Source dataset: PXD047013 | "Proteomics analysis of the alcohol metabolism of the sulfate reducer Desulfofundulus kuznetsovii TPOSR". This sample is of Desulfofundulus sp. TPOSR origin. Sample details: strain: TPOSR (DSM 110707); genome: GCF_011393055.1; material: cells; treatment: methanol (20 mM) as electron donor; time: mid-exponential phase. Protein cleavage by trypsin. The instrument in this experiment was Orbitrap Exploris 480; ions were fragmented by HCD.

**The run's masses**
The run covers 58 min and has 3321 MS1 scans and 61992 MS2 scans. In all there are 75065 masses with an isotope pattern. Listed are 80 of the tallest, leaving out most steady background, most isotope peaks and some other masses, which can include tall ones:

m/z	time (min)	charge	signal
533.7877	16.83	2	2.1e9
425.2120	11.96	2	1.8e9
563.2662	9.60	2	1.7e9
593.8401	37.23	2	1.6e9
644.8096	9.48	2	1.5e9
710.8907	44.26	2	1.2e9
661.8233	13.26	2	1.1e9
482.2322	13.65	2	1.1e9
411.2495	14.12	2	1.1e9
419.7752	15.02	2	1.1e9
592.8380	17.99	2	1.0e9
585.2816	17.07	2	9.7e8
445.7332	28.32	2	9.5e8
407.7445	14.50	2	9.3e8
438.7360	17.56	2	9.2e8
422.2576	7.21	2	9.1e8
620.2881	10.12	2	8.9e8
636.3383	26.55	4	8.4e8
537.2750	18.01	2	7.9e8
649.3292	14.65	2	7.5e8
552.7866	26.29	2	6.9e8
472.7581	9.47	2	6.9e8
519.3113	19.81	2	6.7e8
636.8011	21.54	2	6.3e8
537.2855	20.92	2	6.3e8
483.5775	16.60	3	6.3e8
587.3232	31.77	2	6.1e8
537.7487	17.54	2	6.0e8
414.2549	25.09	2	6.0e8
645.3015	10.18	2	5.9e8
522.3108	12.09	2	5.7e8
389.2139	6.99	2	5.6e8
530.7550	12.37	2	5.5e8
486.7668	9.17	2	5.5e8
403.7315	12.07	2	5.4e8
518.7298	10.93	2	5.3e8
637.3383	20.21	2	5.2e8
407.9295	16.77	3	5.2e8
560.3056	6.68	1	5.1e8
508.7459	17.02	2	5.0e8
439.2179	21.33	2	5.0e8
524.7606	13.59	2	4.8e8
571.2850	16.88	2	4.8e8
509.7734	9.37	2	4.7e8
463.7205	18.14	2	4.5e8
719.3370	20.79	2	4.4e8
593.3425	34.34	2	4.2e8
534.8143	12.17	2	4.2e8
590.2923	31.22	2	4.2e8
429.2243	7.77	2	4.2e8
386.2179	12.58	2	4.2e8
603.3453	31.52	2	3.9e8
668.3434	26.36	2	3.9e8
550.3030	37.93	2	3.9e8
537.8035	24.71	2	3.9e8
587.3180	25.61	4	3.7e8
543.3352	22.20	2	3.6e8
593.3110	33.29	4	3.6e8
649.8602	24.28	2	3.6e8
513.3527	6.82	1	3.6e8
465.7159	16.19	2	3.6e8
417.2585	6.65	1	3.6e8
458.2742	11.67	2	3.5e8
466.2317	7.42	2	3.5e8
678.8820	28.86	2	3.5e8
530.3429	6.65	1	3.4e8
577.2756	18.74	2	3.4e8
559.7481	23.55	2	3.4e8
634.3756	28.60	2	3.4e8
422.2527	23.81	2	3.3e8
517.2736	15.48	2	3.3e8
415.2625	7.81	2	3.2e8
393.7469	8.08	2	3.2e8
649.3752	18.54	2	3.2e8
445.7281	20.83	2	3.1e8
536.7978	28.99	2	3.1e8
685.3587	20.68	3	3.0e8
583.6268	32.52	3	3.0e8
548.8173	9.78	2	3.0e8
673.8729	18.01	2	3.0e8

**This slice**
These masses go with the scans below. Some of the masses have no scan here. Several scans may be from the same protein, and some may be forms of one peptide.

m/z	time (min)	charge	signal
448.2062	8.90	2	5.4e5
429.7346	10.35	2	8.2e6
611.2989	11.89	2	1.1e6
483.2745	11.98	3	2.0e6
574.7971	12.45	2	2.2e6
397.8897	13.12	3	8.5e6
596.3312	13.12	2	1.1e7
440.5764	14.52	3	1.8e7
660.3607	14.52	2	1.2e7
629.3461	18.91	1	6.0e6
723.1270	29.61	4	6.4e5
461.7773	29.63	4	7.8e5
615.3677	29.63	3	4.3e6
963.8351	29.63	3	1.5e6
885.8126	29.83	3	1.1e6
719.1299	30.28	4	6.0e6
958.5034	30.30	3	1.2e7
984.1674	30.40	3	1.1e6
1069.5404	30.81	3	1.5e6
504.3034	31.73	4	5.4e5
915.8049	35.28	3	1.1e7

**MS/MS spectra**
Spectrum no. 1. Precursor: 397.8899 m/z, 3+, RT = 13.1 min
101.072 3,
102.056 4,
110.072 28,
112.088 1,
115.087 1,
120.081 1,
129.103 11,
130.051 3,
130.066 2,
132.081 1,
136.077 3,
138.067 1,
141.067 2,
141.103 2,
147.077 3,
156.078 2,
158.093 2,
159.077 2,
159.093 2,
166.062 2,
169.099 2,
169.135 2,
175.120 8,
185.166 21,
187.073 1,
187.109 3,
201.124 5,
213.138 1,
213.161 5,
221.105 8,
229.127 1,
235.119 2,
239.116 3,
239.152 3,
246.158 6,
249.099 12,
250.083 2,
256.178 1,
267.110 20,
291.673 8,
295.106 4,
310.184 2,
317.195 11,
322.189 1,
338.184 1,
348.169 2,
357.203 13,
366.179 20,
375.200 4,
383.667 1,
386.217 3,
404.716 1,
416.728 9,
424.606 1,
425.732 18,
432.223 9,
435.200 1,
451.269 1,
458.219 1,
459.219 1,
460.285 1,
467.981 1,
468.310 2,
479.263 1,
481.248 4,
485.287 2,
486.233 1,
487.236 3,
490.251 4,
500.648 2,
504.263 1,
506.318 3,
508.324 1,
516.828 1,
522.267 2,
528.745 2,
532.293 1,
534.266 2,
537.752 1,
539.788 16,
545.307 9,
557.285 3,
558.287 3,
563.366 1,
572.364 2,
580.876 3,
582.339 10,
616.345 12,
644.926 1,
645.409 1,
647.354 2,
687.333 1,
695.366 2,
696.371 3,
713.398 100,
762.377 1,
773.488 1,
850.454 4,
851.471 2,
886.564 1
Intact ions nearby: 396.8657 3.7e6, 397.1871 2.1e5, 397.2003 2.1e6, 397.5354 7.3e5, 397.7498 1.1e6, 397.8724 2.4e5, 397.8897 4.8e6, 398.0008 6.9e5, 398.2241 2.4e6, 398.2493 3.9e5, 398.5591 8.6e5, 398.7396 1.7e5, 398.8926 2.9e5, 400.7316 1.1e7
Rank 1: IVEHPALDAAR [99%]
Peaks accounted for: 102.056 [imm(E)]; 110.072 [imm(H)]; 112.088 [imm(R-NH3)]; 141.103 [int. PA-CO]; 158.093 [y1-NH3]; 159.077 [int. DA-CO]; 169.099 [int. PA]; 175.120 [y1]; 185.166 [a2]; 187.073 [int. DA]; 213.161 [b2]; 235.119 [int. HP]; 239.116 [int. EH-CO]; 246.158 [y2]; 249.099 [int. EH-H2O]; 267.110 [int. EH]; 317.195 [y3]; 348.169 [int. VEH-H2O]; 357.203 [y7++]; 366.179 [int. VEH]; 416.728 [y8-H2O++]; 425.732 [y8++]; 432.223 [y4]; 435.200 [int. EHPA]; 451.269 [a4]; 479.263 [b4]; 481.248 [y9-H2O++]; 490.251 [y9++]; 539.788 [y10++]; 545.307 [y5]; 616.345 [y6]; 647.354 [b6]; 696.371 [y7-NH3]; 713.398 [y7]; 850.454 [y8]

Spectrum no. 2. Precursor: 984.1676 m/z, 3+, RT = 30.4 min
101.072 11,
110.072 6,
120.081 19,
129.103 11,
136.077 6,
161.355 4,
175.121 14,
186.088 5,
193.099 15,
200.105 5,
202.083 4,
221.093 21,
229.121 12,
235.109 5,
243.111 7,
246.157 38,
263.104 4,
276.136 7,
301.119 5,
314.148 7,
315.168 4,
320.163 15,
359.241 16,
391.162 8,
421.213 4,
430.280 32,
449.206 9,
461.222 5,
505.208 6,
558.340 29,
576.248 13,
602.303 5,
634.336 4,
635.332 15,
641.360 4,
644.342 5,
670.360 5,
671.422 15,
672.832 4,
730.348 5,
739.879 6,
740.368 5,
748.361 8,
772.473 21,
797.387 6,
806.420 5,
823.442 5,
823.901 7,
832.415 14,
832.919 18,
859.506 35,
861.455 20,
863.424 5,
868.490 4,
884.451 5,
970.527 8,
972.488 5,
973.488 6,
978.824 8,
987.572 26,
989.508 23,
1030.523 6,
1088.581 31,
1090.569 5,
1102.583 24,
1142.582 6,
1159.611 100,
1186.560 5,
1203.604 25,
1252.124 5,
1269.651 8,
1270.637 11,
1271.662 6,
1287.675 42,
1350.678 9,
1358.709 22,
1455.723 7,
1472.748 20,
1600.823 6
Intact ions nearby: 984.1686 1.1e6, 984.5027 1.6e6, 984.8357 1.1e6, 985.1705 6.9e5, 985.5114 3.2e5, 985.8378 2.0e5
Rank 1: GYVEGKNLQVDFQNAQGDQSTLQAIAR [99%]
Peaks accounted for: 101.072 [imm(Q)]; 120.081 [imm(F)]; 136.077 [imm(Y)]; 175.121 [y1]; 186.088 [int. NA]; 193.099 [a2]; 200.105 [int. AQ]; 221.093 [b2]; 229.121 [int. VE]; 235.109 [int. DF-CO]; 243.111 [int. QN]; 246.157 [y2]; 263.104 [int. DF]; 276.136 [int. FQ]; 301.119 [int. QGD]; 314.148 [int. QNA]; 315.168 [int. EGK]; 320.163 [b3]; 359.241 [y3]; 391.162 [int. DFQ]; 421.213 [a4]; 430.280 [y4]; 449.206 [b4]; 505.208 [int. DFQN]; 558.340 [y5]; 602.303 [b11++]; 634.336 [b6]; 635.332 [y12-H2O++]; 644.342 [y12++]; 671.422 [y6]; 730.348 [b7-H2O]; 739.879 [b13++]; 748.361 [b7]; 772.473 [y7]; 823.901 [b15-NH3++]; 832.415 [b15++]; 832.919 [b15++ 13C]; 859.506 [y8]; 861.455 [b8]; 970.527 [y9-NH3]; 972.488 [b9-NH3]; 987.572 [y9]; 989.508 [b9]; 1088.581 [b10]; 1102.583 [y10]; 1142.582 [y11-NH3]; 1159.611 [y11]; 1186.560 [b11-NH3]; 1203.604 [b11]; 1252.124 [b23-H2O++]; 1269.651 [y12-H2O]; 1270.637 [y12-NH3]; 1287.675 [y12]; 1350.678 [b12]; 1358.709 [y13]; 1455.723 [y14-NH3]; 1472.748 [y14]; 1600.823 [y15]

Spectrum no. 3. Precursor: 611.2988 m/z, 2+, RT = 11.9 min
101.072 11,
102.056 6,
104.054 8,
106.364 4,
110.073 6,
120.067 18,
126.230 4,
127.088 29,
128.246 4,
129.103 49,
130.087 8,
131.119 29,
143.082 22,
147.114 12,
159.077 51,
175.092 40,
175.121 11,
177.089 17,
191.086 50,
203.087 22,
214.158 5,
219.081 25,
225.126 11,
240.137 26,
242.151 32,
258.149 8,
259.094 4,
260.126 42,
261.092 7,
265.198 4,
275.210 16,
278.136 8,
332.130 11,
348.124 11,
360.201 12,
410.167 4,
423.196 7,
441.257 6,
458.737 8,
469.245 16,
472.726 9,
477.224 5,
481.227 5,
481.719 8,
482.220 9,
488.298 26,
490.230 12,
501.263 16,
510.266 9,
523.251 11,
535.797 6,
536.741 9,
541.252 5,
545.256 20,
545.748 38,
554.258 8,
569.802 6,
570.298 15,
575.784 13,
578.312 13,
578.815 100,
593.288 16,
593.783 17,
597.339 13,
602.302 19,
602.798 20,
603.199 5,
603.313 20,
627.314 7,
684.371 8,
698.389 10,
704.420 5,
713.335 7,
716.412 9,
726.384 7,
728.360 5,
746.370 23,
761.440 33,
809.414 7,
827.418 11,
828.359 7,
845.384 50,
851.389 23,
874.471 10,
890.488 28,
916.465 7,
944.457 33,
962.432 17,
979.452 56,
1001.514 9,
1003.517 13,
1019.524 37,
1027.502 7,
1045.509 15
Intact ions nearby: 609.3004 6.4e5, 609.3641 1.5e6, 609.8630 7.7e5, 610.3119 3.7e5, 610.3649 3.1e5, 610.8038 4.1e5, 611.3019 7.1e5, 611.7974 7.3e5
Rank 1: SMEKPGTNVTGT [99%]
Peaks accounted for: 102.056 [y1-H2O]; 104.054 [imm(M)]; 120.067 [y1]; 159.077 [y2-H2O]; 177.089 [y2]; 191.086 [a2]; 219.081 [b2]; 240.137 [int. VTG-H2O]; 258.149 [int. VTG]; 260.126 [y3-H2O]; 278.136 [y3]; 348.124 [b3]; 423.196 [b8++]; 469.245 [int. PGTNV]; 472.726 [b9++]; 523.251 [b10++]; 602.302 [p-H2O++]; 602.798 [p-H2O++ 13C]; 713.335 [b7-H2O]; 728.360 [y8-H2O]; 746.370 [y8]; 828.359 [b8-NH3]; 845.384 [b8]; 874.471 [y9]; 916.465 [a9]; 944.457 [b9]; 1003.517 [y10]; 1027.502 [b10-H2O]; 1045.509 [b10]

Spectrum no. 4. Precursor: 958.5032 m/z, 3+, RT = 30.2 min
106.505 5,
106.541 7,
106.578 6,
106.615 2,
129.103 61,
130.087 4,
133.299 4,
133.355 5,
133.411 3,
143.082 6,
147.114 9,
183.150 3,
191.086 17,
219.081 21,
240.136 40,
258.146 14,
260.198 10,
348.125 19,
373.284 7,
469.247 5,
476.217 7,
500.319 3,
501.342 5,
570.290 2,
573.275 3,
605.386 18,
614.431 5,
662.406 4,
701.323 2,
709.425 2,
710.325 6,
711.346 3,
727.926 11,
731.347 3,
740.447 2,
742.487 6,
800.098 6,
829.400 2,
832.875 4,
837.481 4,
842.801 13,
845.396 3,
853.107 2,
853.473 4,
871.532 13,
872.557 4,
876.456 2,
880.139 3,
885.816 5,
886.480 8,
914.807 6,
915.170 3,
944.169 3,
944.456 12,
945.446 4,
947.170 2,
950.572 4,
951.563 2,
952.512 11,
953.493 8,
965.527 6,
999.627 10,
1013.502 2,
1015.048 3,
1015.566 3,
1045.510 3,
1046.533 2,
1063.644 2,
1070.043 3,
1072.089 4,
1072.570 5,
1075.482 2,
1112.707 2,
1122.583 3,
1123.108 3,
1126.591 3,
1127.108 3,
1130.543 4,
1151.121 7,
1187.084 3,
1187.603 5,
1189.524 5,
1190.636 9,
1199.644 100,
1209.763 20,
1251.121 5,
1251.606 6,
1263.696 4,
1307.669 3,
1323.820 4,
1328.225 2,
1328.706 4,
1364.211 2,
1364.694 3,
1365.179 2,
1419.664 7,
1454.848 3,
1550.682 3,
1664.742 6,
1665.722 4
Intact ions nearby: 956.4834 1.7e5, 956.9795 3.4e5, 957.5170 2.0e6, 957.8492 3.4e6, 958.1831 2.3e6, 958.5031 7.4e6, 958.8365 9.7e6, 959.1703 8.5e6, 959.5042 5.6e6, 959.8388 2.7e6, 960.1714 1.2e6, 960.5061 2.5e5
Compared with scan 3, the neutral mass is about 1651.90 Da heavier. The peaks in common include scan 3's b2, b3, b8, b9 and b10.
Rank 1: SMEKPGTNVTGTTDMNPIKEQLQLLK [99%]
Peaks accounted for: 129.103 [y1-H2O]; 130.087 [y1-NH3]; 147.114 [y1]; 191.086 [a2]; 219.081 [b2]; 240.136 [int. EK-H2O]; 258.146 [int. EK]; 260.198 [y2]; 348.125 [b3]; 373.284 [y3]; 469.247 [int. PGTNV]; 476.217 [b4]; 500.319 [y8++]; 501.342 [y4]; 570.290 [int. PGTNVT]; 573.275 [b5]; 605.386 [y10++]; 614.431 [y5]; 662.406 [y11++]; 701.323 [b14-H2O++]; 709.425 [int. PIKEQL]; 710.325 [b14++]; 727.926 [y12++]; 731.347 [b7]; 742.487 [y6]; 832.875 [b16++]; 842.801 [y23+++]; 845.396 [b8]; 871.532 [y7]; 885.816 [y24+++]; 886.480 [y15++]; 944.456 [b9]; 952.512 [p-H2O+++]; 965.527 [y17++]; 999.627 [y8]; 1015.048 [y18++]; 1045.510 [b10]; 1072.089 [y19++]; 1112.707 [y9]; 1130.543 [b21++]; 1151.121 [y21++]; 1187.084 [b22++]; 1190.636 [y22-H2O++]; 1199.644 [y22++]; 1209.763 [y10]; 1251.121 [b23++]; 1263.696 [y23++]; 1307.669 [b24++]; 1323.820 [y11]; 1328.225 [y24++]; 1364.211 [b25++]; 1419.664 [b14]; 1454.848 [y12]; 1550.682 [b15]; 1664.742 [b16]

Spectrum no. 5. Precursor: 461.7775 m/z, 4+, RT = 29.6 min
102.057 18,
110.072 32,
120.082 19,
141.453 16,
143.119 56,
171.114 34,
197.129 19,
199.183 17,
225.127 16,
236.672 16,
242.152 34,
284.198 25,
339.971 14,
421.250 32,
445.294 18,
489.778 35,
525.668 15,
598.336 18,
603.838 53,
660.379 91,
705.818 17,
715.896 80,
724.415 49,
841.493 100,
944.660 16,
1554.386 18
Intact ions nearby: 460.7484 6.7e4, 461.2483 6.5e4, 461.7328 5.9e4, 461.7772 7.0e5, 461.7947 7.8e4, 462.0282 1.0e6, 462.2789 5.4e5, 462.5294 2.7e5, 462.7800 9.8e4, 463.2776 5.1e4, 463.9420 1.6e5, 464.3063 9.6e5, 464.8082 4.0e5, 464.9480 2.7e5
Rank 1: LGIIQIVEHPALDAARK [99%]
Peaks accounted for: 102.057 [imm(E)]; 110.072 [imm(H)]; 143.119 [a2]; 171.114 [b2]; 242.152 [int. IQ]; 284.198 [b3]; 421.250 [y8++]; 445.294 [y4]; 489.778 [y9++]; 603.838 [y11++]; 660.379 [y12++]; 715.896 [y13-NH3++]; 724.415 [y13++]; 841.493 [y8]

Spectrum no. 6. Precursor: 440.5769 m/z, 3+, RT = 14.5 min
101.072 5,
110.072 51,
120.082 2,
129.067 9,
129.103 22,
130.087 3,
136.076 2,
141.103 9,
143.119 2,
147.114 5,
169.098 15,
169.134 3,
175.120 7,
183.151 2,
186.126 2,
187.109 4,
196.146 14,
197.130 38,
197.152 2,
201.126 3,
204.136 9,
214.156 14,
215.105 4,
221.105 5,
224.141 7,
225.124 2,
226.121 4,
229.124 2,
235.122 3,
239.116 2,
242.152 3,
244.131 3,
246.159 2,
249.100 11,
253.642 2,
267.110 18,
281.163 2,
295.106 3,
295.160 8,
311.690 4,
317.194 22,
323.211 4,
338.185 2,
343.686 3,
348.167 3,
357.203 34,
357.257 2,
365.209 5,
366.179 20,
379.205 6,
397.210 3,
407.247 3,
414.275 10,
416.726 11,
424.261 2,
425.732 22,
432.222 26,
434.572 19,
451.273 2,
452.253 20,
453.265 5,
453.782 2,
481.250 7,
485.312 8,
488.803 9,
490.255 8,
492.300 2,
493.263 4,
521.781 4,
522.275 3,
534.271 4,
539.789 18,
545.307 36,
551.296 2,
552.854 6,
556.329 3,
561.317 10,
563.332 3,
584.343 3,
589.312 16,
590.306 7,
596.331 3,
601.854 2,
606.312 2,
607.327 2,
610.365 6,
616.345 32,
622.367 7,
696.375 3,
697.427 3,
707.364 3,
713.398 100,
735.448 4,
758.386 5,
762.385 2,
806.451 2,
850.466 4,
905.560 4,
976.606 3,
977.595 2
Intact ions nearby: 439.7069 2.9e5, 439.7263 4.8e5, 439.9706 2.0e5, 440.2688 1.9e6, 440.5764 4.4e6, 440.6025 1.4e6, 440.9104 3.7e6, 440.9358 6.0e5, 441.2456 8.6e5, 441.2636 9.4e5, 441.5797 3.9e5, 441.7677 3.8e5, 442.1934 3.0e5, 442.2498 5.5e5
Relative to scan 1, the neutral mass is about 128.06 Da heavier. Recurring here: that scan's y5, y6, y7, y7++, y8, y8++, y9++ and y10++. Shifted by that mass: that scan's b4 to 607.327 (b5 here).
Rank 1: QIVEHPALDAAR [99%]
Peaks accounted for: 101.072 [a1]; 110.072 [imm(H)]; 141.103 [int. PA-CO]; 169.098 [int. PA]; 175.120 [y1]; 214.156 [a2]; 224.141 [b2-H2O]; 225.124 [b2-NH3]; 235.122 [int. HP]; 239.116 [int. EH-CO]; 242.152 [b2]; 246.159 [y2]; 249.100 [int. EH-H2O]; 267.110 [int. EH]; 295.160 [b5-H2O++]; 317.194 [y3]; 323.211 [b3-H2O]; 343.686 [b6-H2O++]; 348.167 [int. VEH-H2O]; 357.203 [y7++]; 366.179 [int. VEH]; 379.205 [b7-H2O++]; 397.210 [int. PALD]; 416.726 [y8-H2O++]; 425.732 [y8++]; 432.222 [y4]; 434.572 [p-H2O+++]; 452.253 [b4-H2O]; 481.250 [y9-H2O++]; 490.255 [y9++]; 493.263 [b9-H2O++]; 539.789 [y10++]; 545.307 [y5]; 589.312 [b5-H2O]; 596.331 [y11++]; 607.327 [b5]; 616.345 [y6]; 696.375 [y7-NH3]; 713.398 [y7]; 758.386 [b7-NH3]; 850.466 [y8]

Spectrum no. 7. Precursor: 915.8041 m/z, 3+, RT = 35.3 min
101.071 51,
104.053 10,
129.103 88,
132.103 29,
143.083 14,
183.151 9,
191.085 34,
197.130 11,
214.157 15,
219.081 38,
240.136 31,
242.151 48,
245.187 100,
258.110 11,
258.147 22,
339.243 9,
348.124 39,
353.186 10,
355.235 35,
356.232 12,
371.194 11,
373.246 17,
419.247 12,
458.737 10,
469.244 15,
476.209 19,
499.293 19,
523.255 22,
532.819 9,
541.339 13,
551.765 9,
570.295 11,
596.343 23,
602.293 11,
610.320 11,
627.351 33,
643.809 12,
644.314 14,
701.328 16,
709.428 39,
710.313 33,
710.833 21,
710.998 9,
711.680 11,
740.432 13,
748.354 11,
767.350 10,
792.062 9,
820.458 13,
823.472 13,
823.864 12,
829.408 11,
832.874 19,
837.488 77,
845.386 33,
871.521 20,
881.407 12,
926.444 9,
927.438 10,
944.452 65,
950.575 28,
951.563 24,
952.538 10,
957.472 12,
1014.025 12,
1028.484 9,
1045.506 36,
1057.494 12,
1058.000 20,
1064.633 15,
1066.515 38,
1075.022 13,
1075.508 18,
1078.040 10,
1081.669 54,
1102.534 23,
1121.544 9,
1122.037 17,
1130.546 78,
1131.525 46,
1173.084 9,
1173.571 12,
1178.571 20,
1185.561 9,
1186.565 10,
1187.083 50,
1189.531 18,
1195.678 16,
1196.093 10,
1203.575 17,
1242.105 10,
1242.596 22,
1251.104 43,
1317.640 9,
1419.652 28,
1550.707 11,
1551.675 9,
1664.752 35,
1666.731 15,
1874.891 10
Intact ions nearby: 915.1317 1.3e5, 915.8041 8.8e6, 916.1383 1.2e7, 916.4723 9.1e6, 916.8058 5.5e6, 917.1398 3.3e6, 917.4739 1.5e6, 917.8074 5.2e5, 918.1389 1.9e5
Against scan 4, this peptide measures about 128.10 Da lighter. Shared peaks include that scan's b10, b14, b15, b16, b16++, b21++, b22++ and b23++. Shifted by that mass: that scan's y2 to 132.103 (y1 here), y3 to 245.187 (y2 here), y4 to 373.246 (y3 here), y8 to 871.521 (y7 here), y10 to 1081.669 (y9 here).
Rank 1: SMEKPGTNVTGTTDMNPIKEQLQLL [99%]
Peaks accounted for: 101.071 [imm(Q)]; 104.053 [imm(M)]; 132.103 [y1]; 191.085 [a2]; 214.157 [int. QL-CO]; 219.081 [b2]; 240.136 [int. EK-H2O]; 242.151 [int. QL]; 245.187 [y2]; 258.110 [int. EQ]; 258.147 [int. EK]; 339.243 [int. PIK]; 348.124 [b3]; 353.186 [int. EQL-H2O]; 355.235 [y3-H2O]; 371.194 [int. EQL]; 373.246 [y3]; 469.244 [int. PGTNV]; 499.293 [int. IKEQ]; 523.255 [b10++]; 532.819 [y9-NH3++]; 541.339 [y9++]; 551.765 [b11++]; 570.295 [int. PGTNVT]; 596.343 [int. PIKEQ]; 602.293 [b12++]; 643.809 [b13-H2O++]; 644.314 [b13-H2O++ 13C]; 701.328 [b14-H2O++]; 709.428 [int. PIKEQL]; 767.350 [b15-NH3++]; 823.864 [b16-H2O++]; 832.874 [b16++]; 845.386 [b8]; 871.521 [y7]; 881.407 [b17++]; 926.444 [b9-H2O]; 927.438 [b9-NH3]; 944.452 [b9]; 1028.484 [b10-NH3]; 1045.506 [b10]; 1057.494 [b20-H2O++]; 1058.000 [b20-NH3++]; 1064.633 [y9-NH3]; 1066.515 [b20++]; 1081.669 [y9]; 1102.534 [b11]; 1121.544 [b21-H2O++]; 1122.037 [b21-NH3++]; 1130.546 [b21++]; 1178.571 [b22-NH3++]; 1185.561 [b12-H2O]; 1186.565 [b12-NH3]; 1187.083 [b22++]; 1203.575 [b12]; 1242.105 [b23-H2O++]; 1242.596 [b23-NH3++]; 1251.104 [b23++]; 1419.652 [b14]; 1550.707 [b15]; 1664.752 [b16]; 1874.891 [b18]

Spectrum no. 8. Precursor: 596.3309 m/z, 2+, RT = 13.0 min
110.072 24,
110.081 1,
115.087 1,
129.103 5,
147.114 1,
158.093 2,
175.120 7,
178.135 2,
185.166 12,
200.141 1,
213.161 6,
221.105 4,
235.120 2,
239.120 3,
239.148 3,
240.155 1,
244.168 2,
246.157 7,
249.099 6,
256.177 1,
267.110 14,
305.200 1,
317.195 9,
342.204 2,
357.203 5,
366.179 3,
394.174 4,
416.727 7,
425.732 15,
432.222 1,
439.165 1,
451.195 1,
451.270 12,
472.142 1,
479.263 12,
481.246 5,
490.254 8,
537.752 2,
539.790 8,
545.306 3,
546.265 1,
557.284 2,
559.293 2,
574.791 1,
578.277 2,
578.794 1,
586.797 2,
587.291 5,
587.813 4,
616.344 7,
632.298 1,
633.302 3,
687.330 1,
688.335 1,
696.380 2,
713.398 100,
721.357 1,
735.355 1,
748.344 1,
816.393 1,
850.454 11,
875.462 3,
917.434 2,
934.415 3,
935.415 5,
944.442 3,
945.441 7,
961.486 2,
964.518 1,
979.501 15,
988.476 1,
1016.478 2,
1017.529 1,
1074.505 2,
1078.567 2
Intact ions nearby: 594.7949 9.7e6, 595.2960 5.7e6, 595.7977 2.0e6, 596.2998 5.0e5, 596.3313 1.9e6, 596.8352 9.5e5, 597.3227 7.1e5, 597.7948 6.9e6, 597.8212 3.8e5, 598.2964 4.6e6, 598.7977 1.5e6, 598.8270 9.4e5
The same neutral mass as scan 1, at another charge and at about the same time. The peaks in common include that scan's y5, y6, y7, y7++, y8, y8++, y9++ and y10++.
Rank 1: IVEHPALDAAR [99%]
Peaks accounted for: 110.072 [imm(H)]; 158.093 [y1-NH3]; 175.120 [y1]; 185.166 [a2]; 213.161 [b2]; 235.120 [int. HP]; 246.157 [y2]; 249.099 [int. EH-H2O]; 267.110 [int. EH]; 317.195 [y3]; 342.204 [b3]; 357.203 [y7++]; 366.179 [int. VEH]; 416.727 [y8-H2O++]; 425.732 [y8++]; 432.222 [y4]; 451.270 [a4]; 479.263 [b4]; 481.246 [y9-H2O++]; 490.254 [y9++]; 539.790 [y10++]; 545.306 [y5]; 587.813 [p-NH3++]; 616.344 [y6]; 713.398 [y7]; 850.454 [y8]; 875.462 [b8]; 961.486 [y9-H2O]; 979.501 [y9]; 1078.567 [y10]

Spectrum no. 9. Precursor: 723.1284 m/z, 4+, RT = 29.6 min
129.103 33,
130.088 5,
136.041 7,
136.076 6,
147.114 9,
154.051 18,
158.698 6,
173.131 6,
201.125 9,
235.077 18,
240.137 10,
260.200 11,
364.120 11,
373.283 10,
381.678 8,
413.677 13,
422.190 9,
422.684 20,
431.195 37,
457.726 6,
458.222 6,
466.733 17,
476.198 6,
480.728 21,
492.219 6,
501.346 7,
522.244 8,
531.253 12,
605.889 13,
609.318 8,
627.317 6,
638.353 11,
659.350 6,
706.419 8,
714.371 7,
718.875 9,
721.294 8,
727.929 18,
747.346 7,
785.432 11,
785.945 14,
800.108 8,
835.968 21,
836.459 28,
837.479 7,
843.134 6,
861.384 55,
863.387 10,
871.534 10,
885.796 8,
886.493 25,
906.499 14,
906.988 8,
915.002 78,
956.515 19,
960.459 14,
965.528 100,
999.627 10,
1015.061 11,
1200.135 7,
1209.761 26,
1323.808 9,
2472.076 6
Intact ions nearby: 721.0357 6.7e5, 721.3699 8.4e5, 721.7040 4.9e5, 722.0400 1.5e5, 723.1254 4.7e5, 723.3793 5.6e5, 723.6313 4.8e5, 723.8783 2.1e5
Against scan 4, this peptide measures about 16.00 Da heavier. Shared peaks include scan 4's y7, y8, y10, y11, y12++, y15++, y17++ and y18++. Shifted by that mass: that scan's b2 to 235.077, b3 to 364.120, b4 to 492.219, b7 to 747.346, b8 to 861.384.
Rank 1: SM[Oxidation]EKPGTNVTGTTDMNPIKEQLQLLK [99%]
Peaks accounted for: 129.103 [y1-H2O]; 130.088 [y1-NH3]; 147.114 [y1]; 173.131 [int. VT-CO]; 201.125 [int. VT]; 235.077 [b2]; 260.200 [y2]; 364.120 [b3]; 373.283 [y3]; 422.190 [b8-H2O++]; 422.684 [b8-NH3++]; 431.195 [b8++]; 480.728 [b9++]; 492.219 [b4]; 501.346 [y4]; 522.244 [b10-H2O++]; 531.253 [b10++]; 718.875 [p-NH3++++]; 727.929 [y12++]; 747.346 [b7]; 785.432 [y13++]; 800.108 [y22+++]; 835.968 [y14++]; 861.384 [b8]; 871.534 [y7]; 886.493 [y15++]; 906.499 [y16-NH3++]; 915.002 [y16++]; 956.515 [y17-H2O++]; 960.459 [b9]; 965.528 [y17++]; 999.627 [y8]; 1015.061 [y18++]; 1209.761 [y10]; 1323.808 [y11]

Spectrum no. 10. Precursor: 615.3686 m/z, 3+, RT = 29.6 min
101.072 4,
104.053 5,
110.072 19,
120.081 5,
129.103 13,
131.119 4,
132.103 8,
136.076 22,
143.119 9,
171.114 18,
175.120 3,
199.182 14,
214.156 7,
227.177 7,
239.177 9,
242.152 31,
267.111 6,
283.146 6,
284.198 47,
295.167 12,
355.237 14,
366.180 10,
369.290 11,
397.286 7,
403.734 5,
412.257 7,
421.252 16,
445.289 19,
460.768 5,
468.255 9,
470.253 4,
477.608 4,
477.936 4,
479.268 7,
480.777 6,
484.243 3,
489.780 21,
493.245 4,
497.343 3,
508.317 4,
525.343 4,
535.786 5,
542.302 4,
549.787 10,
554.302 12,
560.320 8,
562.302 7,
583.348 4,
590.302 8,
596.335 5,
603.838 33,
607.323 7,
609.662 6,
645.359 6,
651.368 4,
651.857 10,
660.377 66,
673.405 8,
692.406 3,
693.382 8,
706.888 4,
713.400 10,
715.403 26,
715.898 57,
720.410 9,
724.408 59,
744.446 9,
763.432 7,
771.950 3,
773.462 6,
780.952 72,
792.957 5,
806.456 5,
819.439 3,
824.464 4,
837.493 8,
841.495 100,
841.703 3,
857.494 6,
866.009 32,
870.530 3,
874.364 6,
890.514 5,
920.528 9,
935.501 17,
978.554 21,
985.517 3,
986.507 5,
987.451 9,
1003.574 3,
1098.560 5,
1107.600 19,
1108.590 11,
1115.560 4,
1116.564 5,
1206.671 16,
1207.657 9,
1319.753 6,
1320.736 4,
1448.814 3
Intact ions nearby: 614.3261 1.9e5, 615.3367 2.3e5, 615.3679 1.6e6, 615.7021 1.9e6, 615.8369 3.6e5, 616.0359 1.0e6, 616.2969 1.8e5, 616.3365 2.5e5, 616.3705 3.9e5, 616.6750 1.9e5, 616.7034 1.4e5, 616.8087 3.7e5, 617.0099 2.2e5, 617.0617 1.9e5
Same neutral mass as scan 5, at another charge and at about the same time. Shared peaks include that scan's b3, y4, y8, y8++, y9++, y11++, y12++ and y13++.
Rank 1: LGIIQIVEHPALDAARK [99%]
Peaks accounted for: 101.072 [imm(Q)]; 110.072 [imm(H)]; 129.103 [y1-H2O]; 143.119 [a2]; 171.114 [b2]; 199.182 [int. II-CO]; 214.156 [int. IQ-CO]; 227.177 [int. II]; 242.152 [int. IQ]; 267.111 [int. EH]; 284.198 [b3]; 355.237 [int. IIQ]; 366.180 [int. VEH]; 369.290 [a4]; 397.286 [b4]; 412.257 [int. GIIQ]; 421.252 [y8++]; 445.289 [y4]; 479.268 [int. IVEH]; 480.777 [y9-H2O++]; 489.780 [y9++]; 508.317 [b5-NH3]; 525.343 [b5]; 542.302 [y5-H2O]; 554.302 [y10++]; 560.320 [y5]; 603.838 [y11++]; 651.368 [y12-H2O++]; 660.377 [y12++]; 673.405 [y6]; 715.403 [y13-H2O++]; 715.898 [y13-NH3++]; 724.408 [y13++]; 744.446 [y7]; 771.950 [y14-H2O++]; 780.952 [y14++]; 824.464 [y8-NH3]; 837.493 [y15++]; 841.495 [y8]; 857.494 [y16-NH3++]; 866.009 [y16++]; 978.554 [y9]; 1107.600 [y10]; 1206.671 [y11]; 1319.753 [y12]

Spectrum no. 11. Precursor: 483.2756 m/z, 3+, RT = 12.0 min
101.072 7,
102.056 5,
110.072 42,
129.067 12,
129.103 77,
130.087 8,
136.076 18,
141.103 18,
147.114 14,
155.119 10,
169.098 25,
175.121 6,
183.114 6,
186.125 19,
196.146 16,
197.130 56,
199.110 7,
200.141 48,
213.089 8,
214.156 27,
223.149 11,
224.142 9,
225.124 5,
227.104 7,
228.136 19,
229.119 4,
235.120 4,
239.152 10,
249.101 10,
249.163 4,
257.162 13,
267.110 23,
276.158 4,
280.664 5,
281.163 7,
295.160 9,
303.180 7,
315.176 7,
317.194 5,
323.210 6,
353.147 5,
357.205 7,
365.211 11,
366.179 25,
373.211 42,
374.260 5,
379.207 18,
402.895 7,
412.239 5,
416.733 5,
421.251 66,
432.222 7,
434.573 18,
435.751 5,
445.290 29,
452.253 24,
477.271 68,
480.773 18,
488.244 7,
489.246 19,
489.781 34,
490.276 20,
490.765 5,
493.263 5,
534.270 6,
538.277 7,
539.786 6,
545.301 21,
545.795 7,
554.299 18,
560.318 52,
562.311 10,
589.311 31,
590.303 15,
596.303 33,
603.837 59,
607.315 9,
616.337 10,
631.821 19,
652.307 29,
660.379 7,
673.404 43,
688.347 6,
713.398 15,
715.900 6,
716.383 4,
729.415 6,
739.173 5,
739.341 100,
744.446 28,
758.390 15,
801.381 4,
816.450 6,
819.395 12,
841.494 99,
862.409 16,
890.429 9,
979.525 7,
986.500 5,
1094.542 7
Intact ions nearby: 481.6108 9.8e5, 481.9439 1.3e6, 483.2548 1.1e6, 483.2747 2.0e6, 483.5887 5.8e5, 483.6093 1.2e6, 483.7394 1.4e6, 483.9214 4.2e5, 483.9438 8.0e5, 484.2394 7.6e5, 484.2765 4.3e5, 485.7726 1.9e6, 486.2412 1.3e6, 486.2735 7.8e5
Against scan 6, this peptide measures about 128.10 Da heavier. Moved by the same mass: scan 6's y3 to 445.290 (y4 here), y4 to 560.318 (y5 here), y5 to 673.404 (y6 here), y6 to 744.446 (y7 here), y7 to 841.494 (y8 here).
Rank 1: QIVEHPALDAARK [99%]
Peaks accounted for: 101.072 [a1]; 102.056 [imm(E)]; 110.072 [imm(H)]; 129.103 [y1-H2O]; 130.087 [y1-NH3]; 141.103 [int. PA-CO]; 147.114 [y1]; 169.098 [int. PA]; 214.156 [a2]; 223.149 [y4++]; 224.142 [b2-H2O]; 225.124 [b2-NH3]; 229.119 [int. VE]; 235.120 [int. HP]; 249.101 [int. EH-H2O]; 267.110 [int. EH]; 280.664 [y5++]; 295.160 [b5-H2O++]; 323.210 [b3-H2O]; 366.179 [int. VEH]; 379.207 [b7-H2O++]; 402.895 [y11+++]; 421.251 [y8++]; 435.751 [b8-H2O++]; 445.290 [y4]; 452.253 [b4-H2O]; 477.271 [p-H2O+++]; 480.773 [y9-H2O++]; 489.781 [y9++]; 493.263 [b9-H2O++]; 545.301 [y10-H2O++]; 554.299 [y10++]; 560.318 [y5]; 589.311 [b5-H2O]; 590.303 [b5-NH3]; 603.837 [y11++]; 660.379 [y12++]; 673.404 [y6]; 744.446 [y7]; 758.390 [b7-NH3]; 841.494 [y8]; 986.500 [b9-NH3]

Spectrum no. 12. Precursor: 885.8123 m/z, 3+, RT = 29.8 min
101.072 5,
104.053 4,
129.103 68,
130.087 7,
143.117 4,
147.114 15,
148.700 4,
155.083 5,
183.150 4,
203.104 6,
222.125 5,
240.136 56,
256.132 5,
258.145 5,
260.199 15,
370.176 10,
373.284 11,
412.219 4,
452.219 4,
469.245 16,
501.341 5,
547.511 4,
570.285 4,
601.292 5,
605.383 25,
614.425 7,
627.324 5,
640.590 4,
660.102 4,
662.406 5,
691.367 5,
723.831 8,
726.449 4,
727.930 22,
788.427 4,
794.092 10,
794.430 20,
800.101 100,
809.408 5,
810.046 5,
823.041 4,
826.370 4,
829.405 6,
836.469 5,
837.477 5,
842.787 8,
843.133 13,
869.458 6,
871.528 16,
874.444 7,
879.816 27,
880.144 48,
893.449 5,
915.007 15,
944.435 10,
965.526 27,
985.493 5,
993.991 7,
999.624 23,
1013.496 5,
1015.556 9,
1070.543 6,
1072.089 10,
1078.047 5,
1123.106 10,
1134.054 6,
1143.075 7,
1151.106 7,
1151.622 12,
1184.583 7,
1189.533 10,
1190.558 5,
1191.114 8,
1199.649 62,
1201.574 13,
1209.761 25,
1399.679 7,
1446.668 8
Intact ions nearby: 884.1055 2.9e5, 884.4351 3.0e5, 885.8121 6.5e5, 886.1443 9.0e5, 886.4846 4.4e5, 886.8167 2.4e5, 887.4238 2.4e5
Relative to scan 4, the neutral mass is about 218.07 Da lighter. The peaks in common include that scan's y10, y10++, y11++, y12++, y17++, y19++, y21++ and y22++. Moved by the same mass, divided by the ion's charge: scan 4's b4 to 258.145 (b2 here), b14 to 1201.574 (b12 here), b14++ to 601.292 (b12++ here), b16 to 1446.668 (b14 here), b16++ to 723.831 (b14++ here).
Rank 1: EKPGTNVTGTTDMNPIKEQLQLLK [99%]
Peaks accounted for: 101.072 [imm(Q)]; 104.053 [imm(M)]; 129.103 [y1-H2O]; 130.087 [y1-NH3]; 147.114 [y1]; 155.083 [int. PG]; 203.104 [int. TT]; 240.136 [b2-H2O]; 256.132 [int. PGT]; 258.145 [b2]; 260.199 [y2]; 370.176 [int. PGTN]; 373.284 [y3]; 412.219 [b4]; 469.245 [int. PGTNV]; 501.341 [y4]; 601.292 [b12++]; 605.383 [y10++]; 614.425 [y5]; 662.406 [y11++]; 723.831 [b14++]; 727.930 [y12++]; 800.101 [y22+++]; 809.408 [b8-H2O]; 871.528 [y7]; 879.816 [p-H2O+++]; 880.144 [p-NH3+++]; 915.007 [y16++]; 965.526 [y17++]; 985.493 [b10]; 999.624 [y8]; 1072.089 [y19++]; 1078.047 [b20++]; 1151.106 [y21++]; 1191.114 [y22-NH3++]; 1199.649 [y22++]; 1201.574 [b12]; 1209.761 [y10]; 1446.668 [b14]

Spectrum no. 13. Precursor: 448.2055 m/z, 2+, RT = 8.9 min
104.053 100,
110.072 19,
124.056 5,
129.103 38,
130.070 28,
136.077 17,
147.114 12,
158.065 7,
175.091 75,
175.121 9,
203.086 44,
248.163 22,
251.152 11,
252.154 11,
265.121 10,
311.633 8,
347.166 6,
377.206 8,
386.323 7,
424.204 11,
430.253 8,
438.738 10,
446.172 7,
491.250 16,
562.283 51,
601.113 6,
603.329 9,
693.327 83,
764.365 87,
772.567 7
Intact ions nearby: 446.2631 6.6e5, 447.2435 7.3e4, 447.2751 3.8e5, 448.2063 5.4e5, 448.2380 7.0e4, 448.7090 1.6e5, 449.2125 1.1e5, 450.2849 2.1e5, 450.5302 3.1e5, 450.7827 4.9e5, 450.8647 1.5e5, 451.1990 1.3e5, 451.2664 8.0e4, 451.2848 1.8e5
Rank 1: MAMANETK [99%]
Peaks accounted for: 104.053 [imm(M)]; 129.103 [y1-H2O]; 147.114 [y1]; 175.091 [a2]; 203.086 [b2]; 248.163 [y2]; 347.166 [y6++]; 377.206 [y3]; 446.172 [int. MANE]; 491.250 [y4]; 562.283 [y5]; 693.327 [y6]; 764.365 [y7]

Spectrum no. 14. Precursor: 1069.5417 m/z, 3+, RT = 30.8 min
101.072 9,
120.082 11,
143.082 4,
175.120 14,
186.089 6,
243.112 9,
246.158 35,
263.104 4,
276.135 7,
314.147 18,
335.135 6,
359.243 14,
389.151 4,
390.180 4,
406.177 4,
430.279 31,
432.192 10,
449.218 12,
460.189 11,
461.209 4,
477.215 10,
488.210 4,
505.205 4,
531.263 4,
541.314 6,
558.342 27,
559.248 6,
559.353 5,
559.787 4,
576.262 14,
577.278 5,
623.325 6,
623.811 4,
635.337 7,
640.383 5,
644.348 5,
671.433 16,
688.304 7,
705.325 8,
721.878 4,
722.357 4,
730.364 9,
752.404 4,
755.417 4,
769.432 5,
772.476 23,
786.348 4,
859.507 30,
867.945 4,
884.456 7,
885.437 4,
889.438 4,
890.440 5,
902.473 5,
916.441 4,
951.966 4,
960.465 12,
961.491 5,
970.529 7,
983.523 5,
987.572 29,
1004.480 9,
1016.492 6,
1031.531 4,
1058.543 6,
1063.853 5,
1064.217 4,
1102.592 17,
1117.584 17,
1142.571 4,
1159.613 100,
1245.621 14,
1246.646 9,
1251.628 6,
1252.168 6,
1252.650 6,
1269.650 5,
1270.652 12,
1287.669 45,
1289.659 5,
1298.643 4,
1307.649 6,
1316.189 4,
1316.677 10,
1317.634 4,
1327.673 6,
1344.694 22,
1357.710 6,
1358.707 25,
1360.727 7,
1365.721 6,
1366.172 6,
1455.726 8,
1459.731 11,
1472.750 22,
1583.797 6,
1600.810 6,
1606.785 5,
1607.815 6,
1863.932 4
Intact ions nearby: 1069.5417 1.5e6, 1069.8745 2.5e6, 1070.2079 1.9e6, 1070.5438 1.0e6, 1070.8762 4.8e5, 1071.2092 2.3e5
Against scan 2, the neutral mass is about 256.12 Da heavier. Recurring here: scan 2's y9, y10, y11, y12, y12++, y13, y14 and y15. Moved by the same mass: that scan's b2 to 477.215 (b5 here), b4 to 705.325 (b7 here), b6 to 890.440 (b9 here), b7 to 1004.480 (b10 here), b8 to 1117.584 (b11 here).
Rank 1: AANGYVEGKNLQVDFQNAQGDQSTLQAIAR [99%]
Peaks accounted for: 101.072 [imm(Q)]; 120.082 [imm(F)]; 143.082 [b2]; 175.120 [y1]; 186.089 [int. AN]; 243.112 [int. QN]; 246.158 [y2]; 263.104 [int. DF]; 276.135 [int. FQ]; 314.147 [b4]; 335.135 [int. NGY]; 359.243 [y3]; 390.180 [int. FQN]; 406.177 [int. ANGY]; 430.279 [y4]; 449.218 [a5]; 460.189 [b5-NH3]; 477.215 [b5]; 505.205 [int. DFQN]; 541.314 [y5-NH3]; 558.342 [y5]; 559.248 [b6-NH3]; 623.325 [b12++]; 635.337 [y12-H2O++]; 644.348 [y12++]; 671.433 [y6]; 688.304 [b7-NH3]; 705.325 [b7]; 730.364 [b14++]; 772.476 [y7]; 859.507 [y8]; 867.945 [b16++]; 890.440 [b9]; 916.441 [b17-NH3++]; 951.966 [b18-NH3++]; 960.465 [b18++]; 970.529 [y9-NH3]; 987.572 [y9]; 1004.480 [b10]; 1063.853 [p-NH3+++]; 1102.592 [y10]; 1117.584 [b11]; 1142.571 [y11-NH3]; 1159.613 [y11]; 1245.621 [b12]; 1251.628 [y23++]; 1269.650 [y12-H2O]; 1270.652 [y12-NH3]; 1287.669 [y12]; 1307.649 [y24-NH3++]; 1316.189 [y24++]; 1327.673 [b13-NH3]; 1344.694 [b13]; 1358.707 [y13]; 1365.721 [y25++]; 1455.726 [y14-NH3]; 1459.731 [b14]; 1472.750 [y14]; 1583.797 [y15-NH3]; 1600.810 [y15]; 1606.785 [b15]

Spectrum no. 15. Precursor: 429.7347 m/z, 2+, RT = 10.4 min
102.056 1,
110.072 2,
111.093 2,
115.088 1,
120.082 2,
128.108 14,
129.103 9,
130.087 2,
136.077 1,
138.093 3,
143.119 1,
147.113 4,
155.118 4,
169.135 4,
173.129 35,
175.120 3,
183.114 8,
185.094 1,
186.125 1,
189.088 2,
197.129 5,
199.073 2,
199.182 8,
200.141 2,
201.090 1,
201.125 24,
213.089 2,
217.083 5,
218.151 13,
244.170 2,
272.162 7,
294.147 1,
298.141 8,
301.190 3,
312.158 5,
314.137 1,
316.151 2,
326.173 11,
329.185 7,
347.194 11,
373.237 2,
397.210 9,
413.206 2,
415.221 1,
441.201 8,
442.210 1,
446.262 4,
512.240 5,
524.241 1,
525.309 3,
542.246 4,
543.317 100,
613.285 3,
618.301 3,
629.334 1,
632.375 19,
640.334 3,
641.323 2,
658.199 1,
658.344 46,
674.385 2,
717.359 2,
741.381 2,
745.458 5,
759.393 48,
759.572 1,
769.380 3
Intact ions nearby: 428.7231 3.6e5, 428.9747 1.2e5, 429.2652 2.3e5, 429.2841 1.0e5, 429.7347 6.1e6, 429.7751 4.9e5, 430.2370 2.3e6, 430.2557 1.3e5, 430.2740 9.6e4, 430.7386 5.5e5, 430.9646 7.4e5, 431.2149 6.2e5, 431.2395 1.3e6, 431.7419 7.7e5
Rank 1: VTDPVEAK [99%]
Peaks accounted for: 102.056 [imm(E)]; 129.103 [y1-H2O]; 130.087 [y1-NH3]; 147.113 [y1]; 169.135 [int. PV-CO]; 173.129 [a2]; 183.114 [b2-H2O]; 185.094 [int. DP-CO]; 189.088 [int. TD-CO]; 197.129 [int. PV]; 199.073 [int. TD-H2O]; 200.141 [y2-H2O]; 201.090 [int. EA]; 201.125 [b2]; 213.089 [int. DP]; 217.083 [int. TD]; 218.151 [y2]; 272.162 [y5++]; 298.141 [b3-H2O]; 312.158 [int. DPV]; 314.137 [int. TDP]; 316.151 [b3]; 326.173 [int. PVE]; 329.185 [y3-H2O]; 347.194 [y3]; 397.210 [int. PVEA]; 413.206 [b4]; 441.201 [int. DPVE]; 446.262 [y4]; 525.309 [y5-H2O]; 543.317 [y5]; 640.334 [y6-H2O]; 641.323 [b6]; 658.344 [y6]; 741.381 [y7-H2O]; 759.393 [y7]

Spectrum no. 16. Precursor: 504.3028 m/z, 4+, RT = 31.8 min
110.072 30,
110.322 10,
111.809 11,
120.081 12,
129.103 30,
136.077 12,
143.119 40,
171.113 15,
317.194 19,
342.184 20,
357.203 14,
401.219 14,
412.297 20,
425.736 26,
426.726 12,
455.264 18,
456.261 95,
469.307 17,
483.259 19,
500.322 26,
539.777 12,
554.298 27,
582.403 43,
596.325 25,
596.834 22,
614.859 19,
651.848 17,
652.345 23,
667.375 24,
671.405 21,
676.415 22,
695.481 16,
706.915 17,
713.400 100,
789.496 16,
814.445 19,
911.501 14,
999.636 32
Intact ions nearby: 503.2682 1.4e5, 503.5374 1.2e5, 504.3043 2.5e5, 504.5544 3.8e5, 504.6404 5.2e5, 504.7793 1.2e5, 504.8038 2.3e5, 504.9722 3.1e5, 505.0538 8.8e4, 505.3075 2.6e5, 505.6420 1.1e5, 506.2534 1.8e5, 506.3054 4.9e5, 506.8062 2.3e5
Relative to scan 6, the neutral mass is about 694.47 Da heavier. The peaks in common include that scan's y3, y7, y7++, y8++, y10++ and y11++.
Rank 1: AVKLGIIQIVEHPALDAAR [99%]
Peaks accounted for: 110.072 [imm(H)]; 143.119 [a2]; 171.113 [b2]; 317.194 [y3]; 357.203 [y7++]; 412.297 [b4]; 425.736 [y8++]; 469.307 [b5]; 539.777 [y10++]; 582.403 [b6]; 596.325 [y11++]; 651.848 [y12-NH3++]; 652.345 [y12-NH3++ 13C]; 695.481 [b7]; 713.400 [y7]

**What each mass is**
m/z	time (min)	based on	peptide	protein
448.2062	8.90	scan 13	MAMANETK	Putative ABC transport system substrate-binding protein (A0A1M6JRJ3)
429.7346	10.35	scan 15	VTDPVEAK	Putative ABC transport system substrate-binding protein (A0A1M6JRJ3)
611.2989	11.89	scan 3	SMEKPGTNVTGT	Putative ABC transport system substrate-binding protein (A0A1M6JRJ3)
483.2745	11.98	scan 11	QIVEHPALDAARK	Putative ABC transport system substrate-binding protein (A0A1M6JRJ3)
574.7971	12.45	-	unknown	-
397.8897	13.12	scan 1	IVEHPALDAAR	Putative ABC transport system substrate-binding protein (A0A1M6JRJ3)
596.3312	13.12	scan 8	IVEHPALDAAR	Putative ABC transport system substrate-binding protein (A0A1M6JRJ3)
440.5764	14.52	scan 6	QIVEHPALDAAR	Putative ABC transport system substrate-binding protein (A0A1M6JRJ3)
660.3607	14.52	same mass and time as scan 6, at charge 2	QIVEHPALDAAR	Putative ABC transport system substrate-binding protein (A0A1M6JRJ3)
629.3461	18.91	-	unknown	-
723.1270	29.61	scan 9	SM[Oxidation]EKPGTNVTGTTDMNPIKEQLQLLK	Putative ABC transport system substrate-binding protein (A0A1M6JRJ3)
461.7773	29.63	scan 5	LGIIQIVEHPALDAARK	Putative ABC transport system substrate-binding protein (A0A1M6JRJ3)
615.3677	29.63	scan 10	LGIIQIVEHPALDAARK	Putative ABC transport system substrate-binding protein (A0A1M6JRJ3)
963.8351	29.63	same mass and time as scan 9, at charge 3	SM[Oxidation]EKPGTNVTGTTDMNPIKEQLQLLK	Putative ABC transport system substrate-binding protein (A0A1M6JRJ3)
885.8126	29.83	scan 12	EKPGTNVTGTTDMNPIKEQLQLLK	Putative ABC transport system substrate-binding protein (A0A1M6JRJ3)
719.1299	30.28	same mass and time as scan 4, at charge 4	SMEKPGTNVTGTTDMNPIKEQLQLLK	Putative ABC transport system substrate-binding protein (A0A1M6JRJ3)
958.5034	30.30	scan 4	SMEKPGTNVTGTTDMNPIKEQLQLLK	Putative ABC transport system substrate-binding protein (A0A1M6JRJ3)
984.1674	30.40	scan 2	GYVEGKNLQVDFQNAQGDQSTLQAIAR	Putative ABC transport system substrate-binding protein (A0A1M6JRJ3)
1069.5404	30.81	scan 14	AANGYVEGKNLQVDFQNAQGDQSTLQAIAR	Putative ABC transport system substrate-binding protein (A0A1M6JRJ3)
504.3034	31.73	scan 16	AVKLGIIQIVEHPALDAAR	Putative ABC transport system substrate-binding protein (A0A1M6JRJ3)
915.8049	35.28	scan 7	SMEKPGTNVTGTTDMNPIKEQLQLL	Putative ABC transport system substrate-binding protein (A0A1M6JRJ3)

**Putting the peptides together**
- Scans 1, 2, 3, 4, 5, 6, 7, 8, 9, 10, 11, 12, 13, 14, 15 and 16: 13 peptides of Putative ABC transport system substrate-binding protein (SAMN02745219_02680, A0A1M6JRJ3, Desulfofundulus thermosubterraneus). These scans cover residues 35-54, 61-90, 109-116, 125-132 and 136-161 of its 330 residues.